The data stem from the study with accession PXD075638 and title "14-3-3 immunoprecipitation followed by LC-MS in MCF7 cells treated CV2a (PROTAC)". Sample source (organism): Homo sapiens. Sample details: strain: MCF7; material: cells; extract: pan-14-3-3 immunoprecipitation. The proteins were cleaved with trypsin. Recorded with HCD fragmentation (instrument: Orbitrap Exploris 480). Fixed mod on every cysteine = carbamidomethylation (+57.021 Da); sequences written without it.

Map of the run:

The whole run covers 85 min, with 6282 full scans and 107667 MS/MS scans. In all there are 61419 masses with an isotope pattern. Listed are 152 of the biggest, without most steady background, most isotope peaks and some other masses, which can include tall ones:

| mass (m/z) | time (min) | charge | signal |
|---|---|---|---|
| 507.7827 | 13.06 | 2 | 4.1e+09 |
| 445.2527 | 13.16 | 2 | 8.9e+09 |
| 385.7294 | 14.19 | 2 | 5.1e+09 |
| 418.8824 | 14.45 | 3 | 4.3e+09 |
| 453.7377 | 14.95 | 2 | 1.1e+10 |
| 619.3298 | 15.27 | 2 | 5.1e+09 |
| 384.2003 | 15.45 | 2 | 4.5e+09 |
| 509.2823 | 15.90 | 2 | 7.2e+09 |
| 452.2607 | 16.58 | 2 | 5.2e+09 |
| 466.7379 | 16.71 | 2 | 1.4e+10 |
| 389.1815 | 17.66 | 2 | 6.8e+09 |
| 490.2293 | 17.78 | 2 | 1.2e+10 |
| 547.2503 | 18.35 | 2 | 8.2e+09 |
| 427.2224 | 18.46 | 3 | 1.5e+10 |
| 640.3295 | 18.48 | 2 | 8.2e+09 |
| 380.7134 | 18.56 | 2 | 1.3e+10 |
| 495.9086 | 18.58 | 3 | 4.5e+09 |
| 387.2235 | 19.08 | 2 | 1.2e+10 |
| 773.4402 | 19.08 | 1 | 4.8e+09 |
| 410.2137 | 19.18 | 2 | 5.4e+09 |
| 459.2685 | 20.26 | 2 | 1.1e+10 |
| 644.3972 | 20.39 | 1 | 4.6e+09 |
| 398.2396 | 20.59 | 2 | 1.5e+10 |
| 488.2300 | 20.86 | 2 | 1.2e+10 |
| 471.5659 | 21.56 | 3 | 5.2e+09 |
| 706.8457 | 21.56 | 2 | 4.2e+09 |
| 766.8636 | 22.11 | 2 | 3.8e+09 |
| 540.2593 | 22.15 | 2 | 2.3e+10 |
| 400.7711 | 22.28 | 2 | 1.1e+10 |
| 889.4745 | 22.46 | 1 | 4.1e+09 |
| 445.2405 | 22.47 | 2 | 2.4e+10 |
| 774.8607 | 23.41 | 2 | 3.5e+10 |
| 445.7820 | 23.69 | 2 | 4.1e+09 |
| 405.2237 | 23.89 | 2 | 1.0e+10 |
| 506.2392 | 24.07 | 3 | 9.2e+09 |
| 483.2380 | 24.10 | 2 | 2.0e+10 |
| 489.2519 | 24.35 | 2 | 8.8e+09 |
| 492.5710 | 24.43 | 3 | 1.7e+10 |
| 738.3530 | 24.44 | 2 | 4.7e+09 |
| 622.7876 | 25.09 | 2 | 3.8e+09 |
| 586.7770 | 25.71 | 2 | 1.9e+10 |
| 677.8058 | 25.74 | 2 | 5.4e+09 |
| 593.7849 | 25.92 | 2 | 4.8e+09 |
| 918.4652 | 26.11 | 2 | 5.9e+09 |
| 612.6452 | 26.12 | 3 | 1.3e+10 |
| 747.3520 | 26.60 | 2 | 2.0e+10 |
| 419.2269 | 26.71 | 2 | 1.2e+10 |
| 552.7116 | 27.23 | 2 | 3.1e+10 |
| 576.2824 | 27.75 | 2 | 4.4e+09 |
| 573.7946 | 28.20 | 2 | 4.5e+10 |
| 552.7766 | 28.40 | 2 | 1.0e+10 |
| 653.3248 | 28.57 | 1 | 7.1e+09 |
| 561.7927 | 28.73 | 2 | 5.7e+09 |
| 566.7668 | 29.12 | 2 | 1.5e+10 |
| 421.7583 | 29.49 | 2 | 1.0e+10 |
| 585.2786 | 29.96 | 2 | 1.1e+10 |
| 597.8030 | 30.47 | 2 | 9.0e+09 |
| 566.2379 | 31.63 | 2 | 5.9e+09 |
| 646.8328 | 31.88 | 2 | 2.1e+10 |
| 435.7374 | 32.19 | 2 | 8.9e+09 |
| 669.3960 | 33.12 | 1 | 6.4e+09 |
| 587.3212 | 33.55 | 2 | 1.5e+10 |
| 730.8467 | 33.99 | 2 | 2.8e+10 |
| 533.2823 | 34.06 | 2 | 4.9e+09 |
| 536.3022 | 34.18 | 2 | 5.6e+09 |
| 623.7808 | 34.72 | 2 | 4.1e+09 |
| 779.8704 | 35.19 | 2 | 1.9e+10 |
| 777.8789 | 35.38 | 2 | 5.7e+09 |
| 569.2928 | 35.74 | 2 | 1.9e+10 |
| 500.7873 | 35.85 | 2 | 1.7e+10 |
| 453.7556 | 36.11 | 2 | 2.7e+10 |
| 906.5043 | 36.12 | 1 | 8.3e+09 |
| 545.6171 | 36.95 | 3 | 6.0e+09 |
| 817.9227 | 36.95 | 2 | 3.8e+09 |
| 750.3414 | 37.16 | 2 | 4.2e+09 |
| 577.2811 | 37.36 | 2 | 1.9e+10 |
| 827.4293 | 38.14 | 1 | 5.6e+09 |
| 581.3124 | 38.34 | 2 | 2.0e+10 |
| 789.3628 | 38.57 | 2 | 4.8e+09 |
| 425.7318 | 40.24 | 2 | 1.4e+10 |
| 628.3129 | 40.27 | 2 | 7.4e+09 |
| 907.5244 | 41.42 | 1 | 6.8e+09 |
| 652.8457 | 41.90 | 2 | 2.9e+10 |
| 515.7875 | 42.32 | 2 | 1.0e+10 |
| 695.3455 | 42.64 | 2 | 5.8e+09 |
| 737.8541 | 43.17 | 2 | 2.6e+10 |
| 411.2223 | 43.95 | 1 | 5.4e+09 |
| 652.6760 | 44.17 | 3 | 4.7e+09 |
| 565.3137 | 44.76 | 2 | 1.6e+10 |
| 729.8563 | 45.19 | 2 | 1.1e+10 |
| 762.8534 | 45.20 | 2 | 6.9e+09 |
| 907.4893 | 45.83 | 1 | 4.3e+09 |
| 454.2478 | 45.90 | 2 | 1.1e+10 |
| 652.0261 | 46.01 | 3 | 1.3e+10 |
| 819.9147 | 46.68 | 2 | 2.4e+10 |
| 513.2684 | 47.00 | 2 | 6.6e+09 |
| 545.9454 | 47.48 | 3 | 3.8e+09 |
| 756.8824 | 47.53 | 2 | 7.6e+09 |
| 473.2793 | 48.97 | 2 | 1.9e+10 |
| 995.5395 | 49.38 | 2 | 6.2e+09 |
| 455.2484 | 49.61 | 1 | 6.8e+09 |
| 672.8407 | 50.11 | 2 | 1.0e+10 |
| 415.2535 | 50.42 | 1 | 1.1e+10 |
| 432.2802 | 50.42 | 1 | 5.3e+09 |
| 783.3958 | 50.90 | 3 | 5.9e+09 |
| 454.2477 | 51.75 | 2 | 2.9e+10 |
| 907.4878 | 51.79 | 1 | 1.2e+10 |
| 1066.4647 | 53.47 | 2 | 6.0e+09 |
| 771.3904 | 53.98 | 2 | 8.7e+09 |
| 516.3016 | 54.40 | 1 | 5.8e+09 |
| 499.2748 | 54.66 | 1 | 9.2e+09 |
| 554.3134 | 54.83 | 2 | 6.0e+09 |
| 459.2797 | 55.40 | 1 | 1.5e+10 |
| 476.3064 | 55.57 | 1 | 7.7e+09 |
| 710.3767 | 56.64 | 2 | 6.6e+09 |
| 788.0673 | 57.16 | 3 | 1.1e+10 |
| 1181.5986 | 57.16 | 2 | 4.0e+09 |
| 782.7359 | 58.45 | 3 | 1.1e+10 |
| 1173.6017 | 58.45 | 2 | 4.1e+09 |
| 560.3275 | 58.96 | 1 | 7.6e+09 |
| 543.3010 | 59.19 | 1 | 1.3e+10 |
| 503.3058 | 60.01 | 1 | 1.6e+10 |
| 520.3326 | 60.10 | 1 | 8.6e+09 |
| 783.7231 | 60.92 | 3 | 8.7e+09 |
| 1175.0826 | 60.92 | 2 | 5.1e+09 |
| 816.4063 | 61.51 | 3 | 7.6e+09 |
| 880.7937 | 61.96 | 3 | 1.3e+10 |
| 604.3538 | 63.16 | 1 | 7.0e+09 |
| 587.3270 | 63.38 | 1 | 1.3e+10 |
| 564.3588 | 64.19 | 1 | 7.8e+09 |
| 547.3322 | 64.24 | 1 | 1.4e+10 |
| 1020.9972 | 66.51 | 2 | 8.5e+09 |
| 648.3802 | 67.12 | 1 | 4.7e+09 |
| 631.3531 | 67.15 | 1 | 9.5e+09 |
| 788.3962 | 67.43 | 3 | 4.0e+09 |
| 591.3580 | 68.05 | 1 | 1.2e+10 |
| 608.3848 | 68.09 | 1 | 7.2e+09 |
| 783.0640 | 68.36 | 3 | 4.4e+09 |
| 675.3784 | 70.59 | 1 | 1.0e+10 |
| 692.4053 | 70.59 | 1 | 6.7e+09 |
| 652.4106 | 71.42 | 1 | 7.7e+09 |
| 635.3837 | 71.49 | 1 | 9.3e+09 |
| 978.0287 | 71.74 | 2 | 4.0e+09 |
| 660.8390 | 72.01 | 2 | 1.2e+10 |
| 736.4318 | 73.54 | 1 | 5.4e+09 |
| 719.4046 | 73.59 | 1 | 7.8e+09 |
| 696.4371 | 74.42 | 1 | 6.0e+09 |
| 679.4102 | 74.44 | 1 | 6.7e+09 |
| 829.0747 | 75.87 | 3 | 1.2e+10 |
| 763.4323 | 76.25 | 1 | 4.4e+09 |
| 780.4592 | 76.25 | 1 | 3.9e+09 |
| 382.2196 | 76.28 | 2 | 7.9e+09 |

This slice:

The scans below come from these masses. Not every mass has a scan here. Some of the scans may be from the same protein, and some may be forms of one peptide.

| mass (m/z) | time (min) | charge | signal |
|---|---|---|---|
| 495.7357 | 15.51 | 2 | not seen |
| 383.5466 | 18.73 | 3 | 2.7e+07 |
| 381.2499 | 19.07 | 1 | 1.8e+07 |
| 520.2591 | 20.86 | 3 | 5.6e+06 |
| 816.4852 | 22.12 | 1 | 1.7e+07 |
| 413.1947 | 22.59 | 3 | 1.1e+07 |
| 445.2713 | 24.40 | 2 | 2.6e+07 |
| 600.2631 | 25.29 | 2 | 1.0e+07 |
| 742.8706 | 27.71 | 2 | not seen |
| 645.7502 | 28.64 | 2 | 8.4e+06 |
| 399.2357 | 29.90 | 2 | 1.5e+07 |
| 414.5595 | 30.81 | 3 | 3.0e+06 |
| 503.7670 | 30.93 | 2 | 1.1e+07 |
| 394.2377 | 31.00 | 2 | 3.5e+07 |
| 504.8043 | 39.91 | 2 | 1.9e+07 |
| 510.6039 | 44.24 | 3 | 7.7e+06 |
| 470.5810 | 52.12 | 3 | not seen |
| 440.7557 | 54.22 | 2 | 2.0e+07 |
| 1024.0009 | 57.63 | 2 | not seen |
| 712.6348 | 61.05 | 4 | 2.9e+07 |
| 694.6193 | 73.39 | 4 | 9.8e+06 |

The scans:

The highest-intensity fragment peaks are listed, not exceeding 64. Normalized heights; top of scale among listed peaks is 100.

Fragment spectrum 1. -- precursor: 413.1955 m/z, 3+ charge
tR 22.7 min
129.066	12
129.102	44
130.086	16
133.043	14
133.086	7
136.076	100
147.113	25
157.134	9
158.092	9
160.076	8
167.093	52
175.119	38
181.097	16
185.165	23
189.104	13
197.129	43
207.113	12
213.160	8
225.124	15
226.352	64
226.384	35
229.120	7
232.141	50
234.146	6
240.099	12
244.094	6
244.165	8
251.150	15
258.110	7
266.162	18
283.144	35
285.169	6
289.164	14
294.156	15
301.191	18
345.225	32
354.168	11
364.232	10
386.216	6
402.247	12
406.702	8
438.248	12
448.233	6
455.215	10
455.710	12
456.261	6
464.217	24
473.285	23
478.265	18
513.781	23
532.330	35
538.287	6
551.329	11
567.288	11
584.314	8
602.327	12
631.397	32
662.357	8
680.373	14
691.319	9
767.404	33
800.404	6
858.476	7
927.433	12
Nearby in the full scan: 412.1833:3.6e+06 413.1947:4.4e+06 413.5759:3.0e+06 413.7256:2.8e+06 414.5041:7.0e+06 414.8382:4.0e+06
Assignments:
mz,ion
129.102,y1-H2O
130.086,y1-NH3
133.043,immonium C(cam)
136.076,immonium Y
147.113,y1
244.165,y2
283.144,a2
438.248,y4
455.215,y8-H2O 2+
455.710,y8-NH3 2+
464.217,y8 2+
551.329,y5
662.357,y6-H2O
680.373,y6
767.404,y7
927.433,y8
Ranking: {"FYCSELHGPK": 0.99}

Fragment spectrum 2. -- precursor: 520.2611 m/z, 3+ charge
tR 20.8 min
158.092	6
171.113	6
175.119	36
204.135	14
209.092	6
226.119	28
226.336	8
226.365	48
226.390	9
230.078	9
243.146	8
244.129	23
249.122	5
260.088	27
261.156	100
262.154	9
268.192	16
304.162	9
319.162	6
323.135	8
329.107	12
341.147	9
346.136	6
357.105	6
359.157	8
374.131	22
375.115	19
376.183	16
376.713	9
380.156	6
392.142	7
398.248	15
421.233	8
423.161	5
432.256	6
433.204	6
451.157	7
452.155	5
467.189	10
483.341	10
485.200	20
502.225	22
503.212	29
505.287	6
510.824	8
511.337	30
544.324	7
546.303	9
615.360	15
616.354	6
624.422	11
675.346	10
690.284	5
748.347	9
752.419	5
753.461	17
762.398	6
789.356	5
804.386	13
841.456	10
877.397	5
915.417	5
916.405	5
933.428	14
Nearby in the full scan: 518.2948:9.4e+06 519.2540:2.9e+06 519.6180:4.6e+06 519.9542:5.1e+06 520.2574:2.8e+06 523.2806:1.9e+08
Assignments:
mz,ion
158.092,y1-NH3
175.119,y1
346.136,b7-NH3 2+
376.713,y6 2+
423.161,a4
451.157,b4
505.287,y9 2+
544.324,y4
546.303,y10-NH3 2+
615.360,y5
690.284,b7-H2O
752.419,y6
789.356,b8-H2O
Ranking: {"[Gln->pyro-Glu]-QDSHVGTVHAQLQR": 0.90}
Probably mixed in: RLQLLEEENKER [z=3] - y2 304.162, y3 432.256, b4 511.337, b5 624.422, y5 675.346, b6 753.461, y6 804.386, y7 933.428

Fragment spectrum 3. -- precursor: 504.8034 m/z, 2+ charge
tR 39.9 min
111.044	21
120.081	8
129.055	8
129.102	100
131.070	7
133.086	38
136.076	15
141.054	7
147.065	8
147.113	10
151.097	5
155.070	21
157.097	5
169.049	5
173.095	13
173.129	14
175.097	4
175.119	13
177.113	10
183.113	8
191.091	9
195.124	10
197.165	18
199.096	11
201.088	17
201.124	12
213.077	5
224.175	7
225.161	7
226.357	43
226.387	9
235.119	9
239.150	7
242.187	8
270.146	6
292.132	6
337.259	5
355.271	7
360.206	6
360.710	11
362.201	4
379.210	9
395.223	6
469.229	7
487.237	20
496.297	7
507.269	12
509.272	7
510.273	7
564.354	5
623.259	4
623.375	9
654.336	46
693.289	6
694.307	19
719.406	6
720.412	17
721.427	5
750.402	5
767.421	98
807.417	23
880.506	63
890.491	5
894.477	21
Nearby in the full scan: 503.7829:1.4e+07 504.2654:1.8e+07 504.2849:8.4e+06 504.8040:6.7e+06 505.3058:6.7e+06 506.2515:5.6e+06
Assignments:
mz,ion
120.081,immonium F
175.119,y1
224.175,b2-H2O
225.161,b2-NH3
242.187,b2
337.259,b3-H2O
355.271,b3
379.210,y3
507.269,y4
654.336,y5
767.421,y6
880.506,y7
Ranking: {"KLLFQGFR": 0.99}

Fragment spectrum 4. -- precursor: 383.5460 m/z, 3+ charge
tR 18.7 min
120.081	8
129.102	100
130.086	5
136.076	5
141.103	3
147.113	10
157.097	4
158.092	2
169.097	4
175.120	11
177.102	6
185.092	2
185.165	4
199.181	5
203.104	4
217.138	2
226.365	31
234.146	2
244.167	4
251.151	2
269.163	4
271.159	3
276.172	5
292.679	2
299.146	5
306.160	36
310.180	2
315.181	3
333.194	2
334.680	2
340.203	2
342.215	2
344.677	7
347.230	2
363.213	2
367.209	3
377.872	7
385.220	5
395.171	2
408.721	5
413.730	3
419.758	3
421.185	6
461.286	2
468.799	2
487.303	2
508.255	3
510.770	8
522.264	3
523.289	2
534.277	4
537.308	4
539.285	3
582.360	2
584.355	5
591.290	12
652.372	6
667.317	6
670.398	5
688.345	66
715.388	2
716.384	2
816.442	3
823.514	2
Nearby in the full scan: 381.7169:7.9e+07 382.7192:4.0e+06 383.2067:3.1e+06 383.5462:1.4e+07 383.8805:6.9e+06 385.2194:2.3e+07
Assignments:
mz,ion
120.081,immonium F
158.092,y1-NH3
169.097,b2-NH3
175.120,y1
271.159,b5-NH3 2+
276.172,internal FK
306.160,y2
315.181,b3-H2O
333.194,b3
344.677,y6 2+
377.872,p-NH3 3+
408.721,y7 2+
413.730,b8-NH3 2+
421.185,y3
461.286,b4
510.770,y9 2+
534.277,y4
591.290,y5
688.345,y6
816.442,y7
Ranking: {"KGFKPGLDMR": 0.99}

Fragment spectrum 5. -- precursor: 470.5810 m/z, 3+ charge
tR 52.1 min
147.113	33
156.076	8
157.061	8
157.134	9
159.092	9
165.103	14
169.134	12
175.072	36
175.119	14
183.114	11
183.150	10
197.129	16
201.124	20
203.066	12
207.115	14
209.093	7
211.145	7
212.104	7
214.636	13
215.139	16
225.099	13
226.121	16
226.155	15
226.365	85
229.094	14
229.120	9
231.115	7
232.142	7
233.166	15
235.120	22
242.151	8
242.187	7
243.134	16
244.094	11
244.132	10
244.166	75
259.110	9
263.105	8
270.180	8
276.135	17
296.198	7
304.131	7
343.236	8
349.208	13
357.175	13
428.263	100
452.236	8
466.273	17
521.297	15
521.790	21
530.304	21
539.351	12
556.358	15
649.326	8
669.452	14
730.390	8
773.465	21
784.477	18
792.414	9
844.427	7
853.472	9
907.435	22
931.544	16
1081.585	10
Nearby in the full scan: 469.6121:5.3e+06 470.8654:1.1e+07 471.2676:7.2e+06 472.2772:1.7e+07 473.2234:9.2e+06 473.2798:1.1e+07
Assignments:
mz,ion
175.072,a2
175.119,y1
203.066,b2
214.636,y4 2+
232.142,y2
428.263,y4
466.273,y8 2+
521.297,y9-H2O 2+
521.790,y9-NH3 2+
530.304,y9 2+
556.358,y5
669.452,y6
784.477,y7
931.544,y8
Ranking: {"DSFQFDLKPVGR at M+1": 0.99}

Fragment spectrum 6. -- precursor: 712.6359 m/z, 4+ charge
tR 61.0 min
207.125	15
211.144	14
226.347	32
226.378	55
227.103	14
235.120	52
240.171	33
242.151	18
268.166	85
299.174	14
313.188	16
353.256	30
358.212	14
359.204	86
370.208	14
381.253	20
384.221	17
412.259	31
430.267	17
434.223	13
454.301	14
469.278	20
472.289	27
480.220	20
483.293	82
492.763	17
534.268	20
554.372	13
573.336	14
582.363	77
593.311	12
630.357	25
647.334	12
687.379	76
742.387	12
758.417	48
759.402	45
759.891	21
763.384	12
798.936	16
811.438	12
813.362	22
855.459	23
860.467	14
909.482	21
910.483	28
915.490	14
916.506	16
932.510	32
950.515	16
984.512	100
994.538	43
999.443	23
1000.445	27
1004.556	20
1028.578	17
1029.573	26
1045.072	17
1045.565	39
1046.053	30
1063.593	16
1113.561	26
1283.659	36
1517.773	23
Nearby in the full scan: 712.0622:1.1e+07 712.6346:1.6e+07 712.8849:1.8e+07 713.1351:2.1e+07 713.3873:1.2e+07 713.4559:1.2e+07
Assignments:
mz,ion
207.125,internal PH-CO
211.144,internal PI
227.103,internal EP
235.120,internal PH
240.171,a3
268.166,b3
353.256,a4
358.212,internal PLF
359.204,y3
381.253,b4
472.289,y4
492.763,y10 2+
534.268,internal PHGLE
573.336,y5
593.311,y17 3+
630.357,y6
687.379,y7
758.417,y8
860.467,b9
932.510,b18 2+
984.512,y10
994.538,y19 2+
1045.565,b20 2+
1113.561,y11
1283.659,y13
1517.773,y15
Ranking: {"GPILGSPHTPLFLPHGLEPEAGGTLPSR": 0.99}

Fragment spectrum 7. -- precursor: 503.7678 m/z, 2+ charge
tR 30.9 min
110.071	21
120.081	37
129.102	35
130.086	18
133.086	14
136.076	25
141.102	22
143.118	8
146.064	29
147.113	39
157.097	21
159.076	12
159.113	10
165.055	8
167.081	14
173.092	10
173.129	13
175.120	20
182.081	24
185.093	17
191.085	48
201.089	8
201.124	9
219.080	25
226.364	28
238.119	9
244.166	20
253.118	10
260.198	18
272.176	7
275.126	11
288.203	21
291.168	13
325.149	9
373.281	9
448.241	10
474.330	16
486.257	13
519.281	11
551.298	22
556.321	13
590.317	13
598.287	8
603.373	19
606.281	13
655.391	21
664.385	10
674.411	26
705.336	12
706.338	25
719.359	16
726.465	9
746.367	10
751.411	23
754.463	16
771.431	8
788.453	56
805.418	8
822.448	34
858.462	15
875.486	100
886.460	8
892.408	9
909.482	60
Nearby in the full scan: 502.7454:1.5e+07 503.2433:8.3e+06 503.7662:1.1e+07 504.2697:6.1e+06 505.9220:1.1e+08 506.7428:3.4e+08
Assignments:
mz,ion
129.102,y1-H2O
130.086,y1-NH3
147.113,y1
191.085,a2
219.080,b2
260.198,y2
373.281,y3
474.330,y4
603.373,y5
674.411,y6
771.431,y7-NH3
788.453,y7
858.462,y8-NH3
875.486,y8
Ranking: {"MSNAETLLK": 0.99}

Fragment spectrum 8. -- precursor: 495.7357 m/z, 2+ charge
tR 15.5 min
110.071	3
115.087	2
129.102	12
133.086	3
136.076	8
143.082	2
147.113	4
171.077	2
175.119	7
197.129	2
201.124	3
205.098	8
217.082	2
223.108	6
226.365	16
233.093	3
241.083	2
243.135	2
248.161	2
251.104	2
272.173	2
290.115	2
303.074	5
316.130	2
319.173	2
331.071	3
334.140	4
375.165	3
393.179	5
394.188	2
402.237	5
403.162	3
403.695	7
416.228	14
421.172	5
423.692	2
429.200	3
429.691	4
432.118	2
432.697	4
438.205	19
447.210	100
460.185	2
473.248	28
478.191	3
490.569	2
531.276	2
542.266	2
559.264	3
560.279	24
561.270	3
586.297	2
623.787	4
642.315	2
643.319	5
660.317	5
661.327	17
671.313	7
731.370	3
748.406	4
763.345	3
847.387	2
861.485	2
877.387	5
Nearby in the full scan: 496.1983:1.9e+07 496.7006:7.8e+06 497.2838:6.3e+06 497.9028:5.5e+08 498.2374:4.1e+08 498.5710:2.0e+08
Assignments:
mz,ion
175.119,y1
763.345,y6
877.387,y8
Ranking: {"IGGAQEMER": 0.60}

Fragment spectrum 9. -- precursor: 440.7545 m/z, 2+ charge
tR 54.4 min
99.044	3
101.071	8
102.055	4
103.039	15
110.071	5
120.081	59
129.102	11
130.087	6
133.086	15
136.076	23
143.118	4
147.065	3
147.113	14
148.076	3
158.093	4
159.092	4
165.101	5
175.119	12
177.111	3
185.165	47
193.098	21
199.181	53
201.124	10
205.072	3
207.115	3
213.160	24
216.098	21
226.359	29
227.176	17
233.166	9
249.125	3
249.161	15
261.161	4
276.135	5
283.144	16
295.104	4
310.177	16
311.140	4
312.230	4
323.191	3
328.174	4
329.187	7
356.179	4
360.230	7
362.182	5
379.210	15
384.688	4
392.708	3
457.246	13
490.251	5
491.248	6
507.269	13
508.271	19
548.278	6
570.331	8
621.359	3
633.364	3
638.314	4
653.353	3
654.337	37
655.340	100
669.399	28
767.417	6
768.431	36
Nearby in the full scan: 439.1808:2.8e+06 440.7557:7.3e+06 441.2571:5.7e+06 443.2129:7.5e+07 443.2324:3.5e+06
Relative to scan 3, the neutral mass is about 128.10 Da lighter. Shared peaks include scan 3's y1, y3, y4, y5 and y6. Shifted by that mass: scan 3's b3 to 227.176 (b2 here).
Assignments:
mz,ion
101.071,immonium Q
120.081,immonium F
158.093,y1-NH3
175.119,y1
199.181,a2
227.176,b2
362.182,y3-NH3
379.210,y3
507.269,y4
654.337,y5
767.417,y6
Ranking: {"LLFQGFR": 0.99}

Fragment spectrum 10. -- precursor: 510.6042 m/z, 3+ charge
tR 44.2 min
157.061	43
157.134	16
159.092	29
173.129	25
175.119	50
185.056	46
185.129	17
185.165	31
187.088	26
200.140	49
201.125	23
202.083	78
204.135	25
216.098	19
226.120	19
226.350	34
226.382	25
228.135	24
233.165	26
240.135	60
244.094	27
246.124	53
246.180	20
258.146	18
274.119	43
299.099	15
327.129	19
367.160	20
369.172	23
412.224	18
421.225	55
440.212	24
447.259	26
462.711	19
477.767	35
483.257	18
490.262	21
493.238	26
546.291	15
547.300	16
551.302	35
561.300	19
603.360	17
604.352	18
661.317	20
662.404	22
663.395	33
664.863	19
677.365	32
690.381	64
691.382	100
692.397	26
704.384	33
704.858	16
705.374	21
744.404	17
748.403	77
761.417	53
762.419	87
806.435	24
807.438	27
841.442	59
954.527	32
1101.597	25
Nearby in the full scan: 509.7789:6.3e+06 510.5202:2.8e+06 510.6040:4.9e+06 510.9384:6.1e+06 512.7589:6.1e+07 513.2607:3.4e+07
Assignments:
mz,ion
185.056,b2-NH3
202.083,b2
246.180,y2
299.099,b3-NH3
412.224,y7-H2O 2+
421.225,y7 2+
477.767,y8 2+
551.302,y9 2+
664.863,y11 2+
704.384,y6
841.442,y7
954.527,y8
1101.597,y9
Ranking: {"SNNIFLHEDLTVK": 0.99}

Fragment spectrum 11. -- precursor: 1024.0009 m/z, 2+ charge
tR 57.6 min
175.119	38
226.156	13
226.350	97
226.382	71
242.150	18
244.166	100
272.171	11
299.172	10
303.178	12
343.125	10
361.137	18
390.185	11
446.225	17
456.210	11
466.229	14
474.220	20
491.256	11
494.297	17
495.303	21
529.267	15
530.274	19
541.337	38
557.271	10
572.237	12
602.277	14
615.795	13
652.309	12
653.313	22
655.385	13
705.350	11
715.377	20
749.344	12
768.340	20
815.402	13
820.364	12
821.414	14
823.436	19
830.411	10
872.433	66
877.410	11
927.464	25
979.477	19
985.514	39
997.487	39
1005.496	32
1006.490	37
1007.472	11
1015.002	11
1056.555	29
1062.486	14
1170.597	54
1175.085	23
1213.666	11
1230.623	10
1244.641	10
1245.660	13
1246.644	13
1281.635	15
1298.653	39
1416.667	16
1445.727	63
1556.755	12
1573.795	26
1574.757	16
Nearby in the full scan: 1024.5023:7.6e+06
Assignments:
mz,ion
226.156,y2-H2O
242.150,internal LQ
244.166,y2
299.172,internal GLQ
343.125,b4-H2O
361.137,b4
446.225,a5
456.210,b5-H2O
474.220,b5
541.337,y5
602.277,b6
655.385,y6
749.344,b7
815.402,y7
872.433,y8
877.410,b8
985.514,y9
1015.002,p-H2O 2+
1056.555,y10
1062.486,b10
1170.597,y11
1281.635,y12-NH3
1298.653,y12
1445.727,y13
1556.755,y14-NH3
1573.795,y14
Ranking: {"SSEGLQFQNALGCNPSLPK": 0.99}

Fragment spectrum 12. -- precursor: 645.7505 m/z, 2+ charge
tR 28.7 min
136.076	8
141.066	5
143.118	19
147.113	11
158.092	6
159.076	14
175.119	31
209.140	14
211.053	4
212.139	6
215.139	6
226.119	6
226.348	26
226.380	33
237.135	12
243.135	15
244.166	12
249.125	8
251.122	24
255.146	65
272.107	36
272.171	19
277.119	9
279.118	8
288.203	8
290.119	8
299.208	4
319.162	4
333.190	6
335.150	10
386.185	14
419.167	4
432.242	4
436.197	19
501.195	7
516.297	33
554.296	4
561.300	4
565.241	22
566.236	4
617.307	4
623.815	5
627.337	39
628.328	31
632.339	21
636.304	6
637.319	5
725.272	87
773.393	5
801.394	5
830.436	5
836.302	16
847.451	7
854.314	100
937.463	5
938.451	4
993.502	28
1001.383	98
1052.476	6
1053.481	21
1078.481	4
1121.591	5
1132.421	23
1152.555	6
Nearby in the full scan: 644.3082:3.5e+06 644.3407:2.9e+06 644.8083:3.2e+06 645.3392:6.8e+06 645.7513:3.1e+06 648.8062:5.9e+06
Assignments:
mz,ion
141.066,b2-H2O
158.092,y1-NH3
159.076,b2
175.119,y1
249.125,internal FE-CO
251.122,internal MF-CO
272.107,b3-H2O
277.119,internal FE
279.118,internal MF
290.119,b3
335.150,y2
436.197,y3
501.195,y7 2+
565.241,y4
725.272,y5
836.302,y6-H2O
854.314,y6
1001.383,y7
1132.421,y8
Ranking: {"GTMFECETCR": 0.99}

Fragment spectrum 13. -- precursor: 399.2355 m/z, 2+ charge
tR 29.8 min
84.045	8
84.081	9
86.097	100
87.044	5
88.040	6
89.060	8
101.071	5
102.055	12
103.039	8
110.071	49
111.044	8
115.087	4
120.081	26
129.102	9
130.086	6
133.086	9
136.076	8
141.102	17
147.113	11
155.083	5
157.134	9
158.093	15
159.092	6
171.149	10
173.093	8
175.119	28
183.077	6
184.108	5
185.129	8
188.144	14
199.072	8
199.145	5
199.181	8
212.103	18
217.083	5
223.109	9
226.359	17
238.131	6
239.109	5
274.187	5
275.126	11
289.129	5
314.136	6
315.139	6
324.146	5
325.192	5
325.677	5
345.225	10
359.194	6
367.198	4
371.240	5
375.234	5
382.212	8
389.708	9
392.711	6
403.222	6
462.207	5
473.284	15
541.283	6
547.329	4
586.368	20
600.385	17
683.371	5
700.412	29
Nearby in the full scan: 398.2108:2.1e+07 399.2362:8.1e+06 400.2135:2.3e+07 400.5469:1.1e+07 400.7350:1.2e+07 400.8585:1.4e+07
Assignments:
mz,ion
86.097,immonium L/I
158.093,y1-NH3
175.119,y1
184.108,a2
212.103,b2
473.284,y4
586.368,y5
700.412,y6
Ranking: {"PNLNAIR": 0.95}

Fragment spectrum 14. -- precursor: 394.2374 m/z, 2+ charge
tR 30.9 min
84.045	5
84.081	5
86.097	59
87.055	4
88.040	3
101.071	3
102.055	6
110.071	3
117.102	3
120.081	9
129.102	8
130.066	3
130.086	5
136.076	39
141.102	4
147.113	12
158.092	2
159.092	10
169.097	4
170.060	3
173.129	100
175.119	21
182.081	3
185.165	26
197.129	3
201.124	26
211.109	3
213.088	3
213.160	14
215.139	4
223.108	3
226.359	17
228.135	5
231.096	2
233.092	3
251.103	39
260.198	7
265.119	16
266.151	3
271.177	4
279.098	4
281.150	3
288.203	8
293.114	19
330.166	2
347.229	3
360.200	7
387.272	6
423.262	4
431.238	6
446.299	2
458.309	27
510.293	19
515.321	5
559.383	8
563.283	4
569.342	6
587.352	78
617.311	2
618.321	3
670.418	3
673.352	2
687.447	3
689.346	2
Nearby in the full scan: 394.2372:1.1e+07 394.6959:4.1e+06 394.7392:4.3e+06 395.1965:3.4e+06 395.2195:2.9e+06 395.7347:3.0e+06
Assignments:
mz,ion
84.045,immonium E-H2O
86.097,immonium L/I
102.055,immonium E
158.092,y1-NH3
173.129,a2
175.119,y1
185.165,internal VI-CO
201.124,b2
213.160,internal VI
271.177,y2-NH3
288.203,y2
330.166,b3
387.272,y3
458.309,y4
569.342,y5-H2O
587.352,y5
Ranking: {"SLEAVIR": 0.99}

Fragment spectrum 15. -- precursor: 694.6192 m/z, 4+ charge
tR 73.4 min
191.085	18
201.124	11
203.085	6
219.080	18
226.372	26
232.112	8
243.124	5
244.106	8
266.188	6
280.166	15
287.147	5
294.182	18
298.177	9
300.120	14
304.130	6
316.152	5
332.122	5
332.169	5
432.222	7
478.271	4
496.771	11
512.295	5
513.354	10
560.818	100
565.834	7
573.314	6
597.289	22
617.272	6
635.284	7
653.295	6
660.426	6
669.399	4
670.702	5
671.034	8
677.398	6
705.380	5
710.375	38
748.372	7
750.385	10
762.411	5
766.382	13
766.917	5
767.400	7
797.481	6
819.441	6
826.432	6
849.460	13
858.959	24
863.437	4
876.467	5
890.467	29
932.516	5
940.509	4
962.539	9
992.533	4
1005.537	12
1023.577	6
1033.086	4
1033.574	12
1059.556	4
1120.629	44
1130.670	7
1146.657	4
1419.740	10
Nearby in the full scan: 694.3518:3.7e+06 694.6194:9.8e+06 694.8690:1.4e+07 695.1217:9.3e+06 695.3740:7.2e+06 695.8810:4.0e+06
Assignments:
mz,ion
191.085,a2
201.124,internal LS
219.080,b2
280.166,internal PSL-H2O
294.182,internal PPV
298.177,internal PSL
300.120,internal PSD
478.271,internal PPVPS
512.295,y8 2+
513.354,y4
560.818,y9 2+
597.289,internal PSLPSD
635.284,b6-H2O
653.295,b6
660.426,y5
670.702,y18 3+
671.034,y18 3+ iso1
710.375,y12 2+
748.372,b7-H2O
766.382,b7
766.917,y13 2+
797.481,y6
858.959,y15 2+
863.437,b8
1023.577,y8
1059.556,b10
1120.629,y9
1419.740,y12
Ranking: {"SMLSSFLPPVPSLPSDPPEHFPLRK": 0.99}

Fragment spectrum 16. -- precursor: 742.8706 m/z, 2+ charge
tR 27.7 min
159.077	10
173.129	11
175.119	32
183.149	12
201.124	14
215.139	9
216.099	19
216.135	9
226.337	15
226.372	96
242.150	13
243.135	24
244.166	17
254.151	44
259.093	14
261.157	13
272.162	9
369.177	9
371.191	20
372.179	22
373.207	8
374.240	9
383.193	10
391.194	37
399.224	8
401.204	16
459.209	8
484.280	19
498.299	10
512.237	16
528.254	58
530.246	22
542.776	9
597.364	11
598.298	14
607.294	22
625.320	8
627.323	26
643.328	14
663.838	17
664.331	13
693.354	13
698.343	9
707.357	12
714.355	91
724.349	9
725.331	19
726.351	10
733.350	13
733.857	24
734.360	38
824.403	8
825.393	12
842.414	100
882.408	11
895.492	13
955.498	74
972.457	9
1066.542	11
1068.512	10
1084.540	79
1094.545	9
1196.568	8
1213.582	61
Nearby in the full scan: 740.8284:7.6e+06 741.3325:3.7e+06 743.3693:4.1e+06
Assignments:
mz,ion
159.077,b2
173.129,internal SL-CO
175.119,y1
201.124,internal SL
215.139,internal LE-CO
216.099,internal QS
242.150,internal LQ
243.135,internal LE
244.166,a3
254.151,b3-H2O
259.093,internal EE
272.162,b3
371.191,internal ELQ
372.179,internal LEE
373.207,a4
383.193,b4-H2O
391.194,y3
401.204,b4
459.209,internal SLEE
512.237,b5-H2O
528.254,y4
530.246,b5
542.776,y9 2+
607.294,y10 2+
625.320,b6-H2O
627.323,y5
643.328,b6
663.838,y11 2+
698.343,y12-H2O 2+
707.357,y12 2+
714.355,y6
734.360,p-NH3 2+
824.403,y7-H2O
825.393,y7-NH3
842.414,y7
955.498,y8
1084.540,y9
1094.545,b10
1196.568,y10-NH3
1213.582,y10
Ranking: {"ASLEELQSVHSER": 0.99}

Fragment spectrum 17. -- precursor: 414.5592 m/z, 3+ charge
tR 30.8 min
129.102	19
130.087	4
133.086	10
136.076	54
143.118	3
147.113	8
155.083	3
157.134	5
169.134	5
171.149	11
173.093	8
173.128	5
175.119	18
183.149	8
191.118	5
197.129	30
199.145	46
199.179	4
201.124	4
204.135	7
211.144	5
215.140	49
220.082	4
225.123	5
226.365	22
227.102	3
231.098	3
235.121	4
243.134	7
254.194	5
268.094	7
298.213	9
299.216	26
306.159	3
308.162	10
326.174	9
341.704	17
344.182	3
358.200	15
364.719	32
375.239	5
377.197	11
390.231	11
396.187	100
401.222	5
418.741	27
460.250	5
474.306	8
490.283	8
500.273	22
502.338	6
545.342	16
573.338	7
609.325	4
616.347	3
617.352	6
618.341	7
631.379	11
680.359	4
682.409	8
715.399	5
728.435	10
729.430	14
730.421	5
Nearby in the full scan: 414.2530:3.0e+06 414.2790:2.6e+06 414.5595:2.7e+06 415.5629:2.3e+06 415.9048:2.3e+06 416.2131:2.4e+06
Assignments:
mz,ion
136.076,immonium Y
175.119,y1
215.140,a2
225.123,b2-H2O
243.134,b2
306.159,internal PHA
341.704,y6 2+
375.239,y3
390.231,y7 2+
418.741,y8 2+
474.306,y4
500.273,y9 2+
545.342,y5
Ranking: {"EIYGPHAVSLR": 0.99}

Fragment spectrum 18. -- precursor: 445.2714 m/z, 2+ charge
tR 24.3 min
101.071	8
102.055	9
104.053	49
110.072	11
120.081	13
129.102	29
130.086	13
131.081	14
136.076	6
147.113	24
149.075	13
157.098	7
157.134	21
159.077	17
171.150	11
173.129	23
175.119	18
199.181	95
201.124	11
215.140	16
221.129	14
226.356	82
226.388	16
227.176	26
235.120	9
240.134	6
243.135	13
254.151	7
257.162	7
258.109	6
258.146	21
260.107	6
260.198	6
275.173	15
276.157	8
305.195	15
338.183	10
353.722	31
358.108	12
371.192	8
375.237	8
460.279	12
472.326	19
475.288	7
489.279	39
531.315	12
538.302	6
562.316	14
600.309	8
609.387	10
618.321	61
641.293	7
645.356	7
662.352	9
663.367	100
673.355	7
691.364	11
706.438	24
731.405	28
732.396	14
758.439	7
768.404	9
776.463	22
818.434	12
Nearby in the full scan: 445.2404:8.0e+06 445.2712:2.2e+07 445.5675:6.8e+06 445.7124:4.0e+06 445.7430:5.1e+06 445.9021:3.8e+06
Assignments:
mz,ion
101.071,immonium Q
129.102,y1-H2O
130.086,y1-NH3
147.113,y1
199.181,a2
227.176,b2
257.162,y2-H2O
258.146,y2-NH3
275.173,y2
475.288,y4
562.316,y5
645.356,y6-H2O
663.367,y6
758.439,y7-H2O
Ranking: {"LLTSSLQK": 0.99}
Probably mixed in: ASLENSLR [z=2] - b2 159.077, y1 175.119, y3 375.237, y4 489.279, y5 618.321, y6 731.405, y7 818.434

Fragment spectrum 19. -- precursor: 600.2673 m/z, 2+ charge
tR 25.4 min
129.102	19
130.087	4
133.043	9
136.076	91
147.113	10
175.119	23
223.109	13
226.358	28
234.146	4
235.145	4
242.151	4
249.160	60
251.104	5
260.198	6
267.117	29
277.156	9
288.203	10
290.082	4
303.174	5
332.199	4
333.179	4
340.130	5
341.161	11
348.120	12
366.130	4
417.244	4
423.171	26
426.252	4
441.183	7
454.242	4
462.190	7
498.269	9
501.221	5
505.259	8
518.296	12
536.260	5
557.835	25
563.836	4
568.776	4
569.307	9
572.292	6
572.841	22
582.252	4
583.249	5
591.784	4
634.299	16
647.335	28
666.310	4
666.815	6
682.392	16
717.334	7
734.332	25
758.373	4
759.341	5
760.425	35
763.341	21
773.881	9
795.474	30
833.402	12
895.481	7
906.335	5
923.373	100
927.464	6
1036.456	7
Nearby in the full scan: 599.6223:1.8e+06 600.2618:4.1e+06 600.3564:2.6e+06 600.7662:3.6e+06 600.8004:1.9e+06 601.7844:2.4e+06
Assignments:
mz,ion
133.043,immonium C(cam)
136.076,immonium Y
175.119,y1
249.160,a2
277.156,b2
288.203,y2
290.082,internal CE
462.190,y7 2+
505.259,y4
634.299,y5
763.341,y6
923.373,y7
1036.456,y8
Ranking: {"YICEECGIR": 0.90}

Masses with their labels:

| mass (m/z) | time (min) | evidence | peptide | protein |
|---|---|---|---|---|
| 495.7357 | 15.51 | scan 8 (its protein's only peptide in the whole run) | IGGAQEMER (uncertain) | CUL7, if the peptide is right (rests on one peptide) |
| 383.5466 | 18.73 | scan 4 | KGFKPGLDMR | PPFIBP1 |
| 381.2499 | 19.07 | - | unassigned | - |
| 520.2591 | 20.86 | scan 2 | [Gln->pyro-Glu]-QDSHVGTVHAQLQR | HIVEP1 |
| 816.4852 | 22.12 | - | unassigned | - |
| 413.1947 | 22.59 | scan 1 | FYCSELHGPK | HIVEP1 |
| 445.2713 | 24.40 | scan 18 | LLTSSLQK | PPFIBP1 |
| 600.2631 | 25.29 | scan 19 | YICEECGIR | HIVEP1 (or a close relative) |
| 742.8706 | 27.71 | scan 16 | ASLEELQSVHSER | HDAC7 |
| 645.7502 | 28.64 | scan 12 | GTMFECETCR | HIVEP1 |
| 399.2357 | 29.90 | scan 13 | PNLNAIR | HDAC7 |
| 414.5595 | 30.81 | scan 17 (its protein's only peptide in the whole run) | EIYGPHAVSLR | PARP8 (rests on one peptide) |
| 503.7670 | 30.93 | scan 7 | MSNAETLLK | HIVEP1 |
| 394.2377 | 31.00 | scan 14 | SLEAVIR | HDAC7 |
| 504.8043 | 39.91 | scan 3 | KLLFQGFR | BRAF |
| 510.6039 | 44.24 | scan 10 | SNNIFLHEDLTVK | BRAF |
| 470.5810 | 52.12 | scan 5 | DSFQFDLKPVGR at M+1 | HIVEP1 |
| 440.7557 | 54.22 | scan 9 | LLFQGFR | BRAF |
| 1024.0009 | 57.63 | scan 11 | SSEGLQFQNALGCNPSLPK | HIVEP1 |
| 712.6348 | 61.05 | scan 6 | GPILGSPHTPLFLPHGLEPEAGGTLPSR | HDAC7 |
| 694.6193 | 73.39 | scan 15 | SMLSSFLPPVPSLPSDPPEHFPLRK | HDAC7 |

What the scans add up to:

- Scans 1, 2, 5, 7, 11, 12 and 19: 7 peptides of Zinc finger protein 40 (HIVEP1, P15822). These scans cover residues 522-530, 635-648, 790-801, 956-965, 980-989, 1054-1072 and 2088-2096 of its 2718 residues. 1 of the peptides could also come from a close relative.
- Scans 3, 9 and 10: 3 peptides of Serine/threonine-protein kinase B-raf (BRAF, P15056). These scans cover residues 253-260 and 579-591 of its 766 residues.
- Scans 4 and 18: 2 peptides of Liprin-beta-1 (PPFIBP1, Q86W92). These scans cover residues 456-463 and 940-949 of its 1011 residues.
- Scans 6, 13, 14, 15 and 16: 5 peptides of Histone deacetylase 7 (HDAC7, Q8WUI4). These scans cover residues 128-152, 278-305, 572-584 and 876-889 of its 952 residues.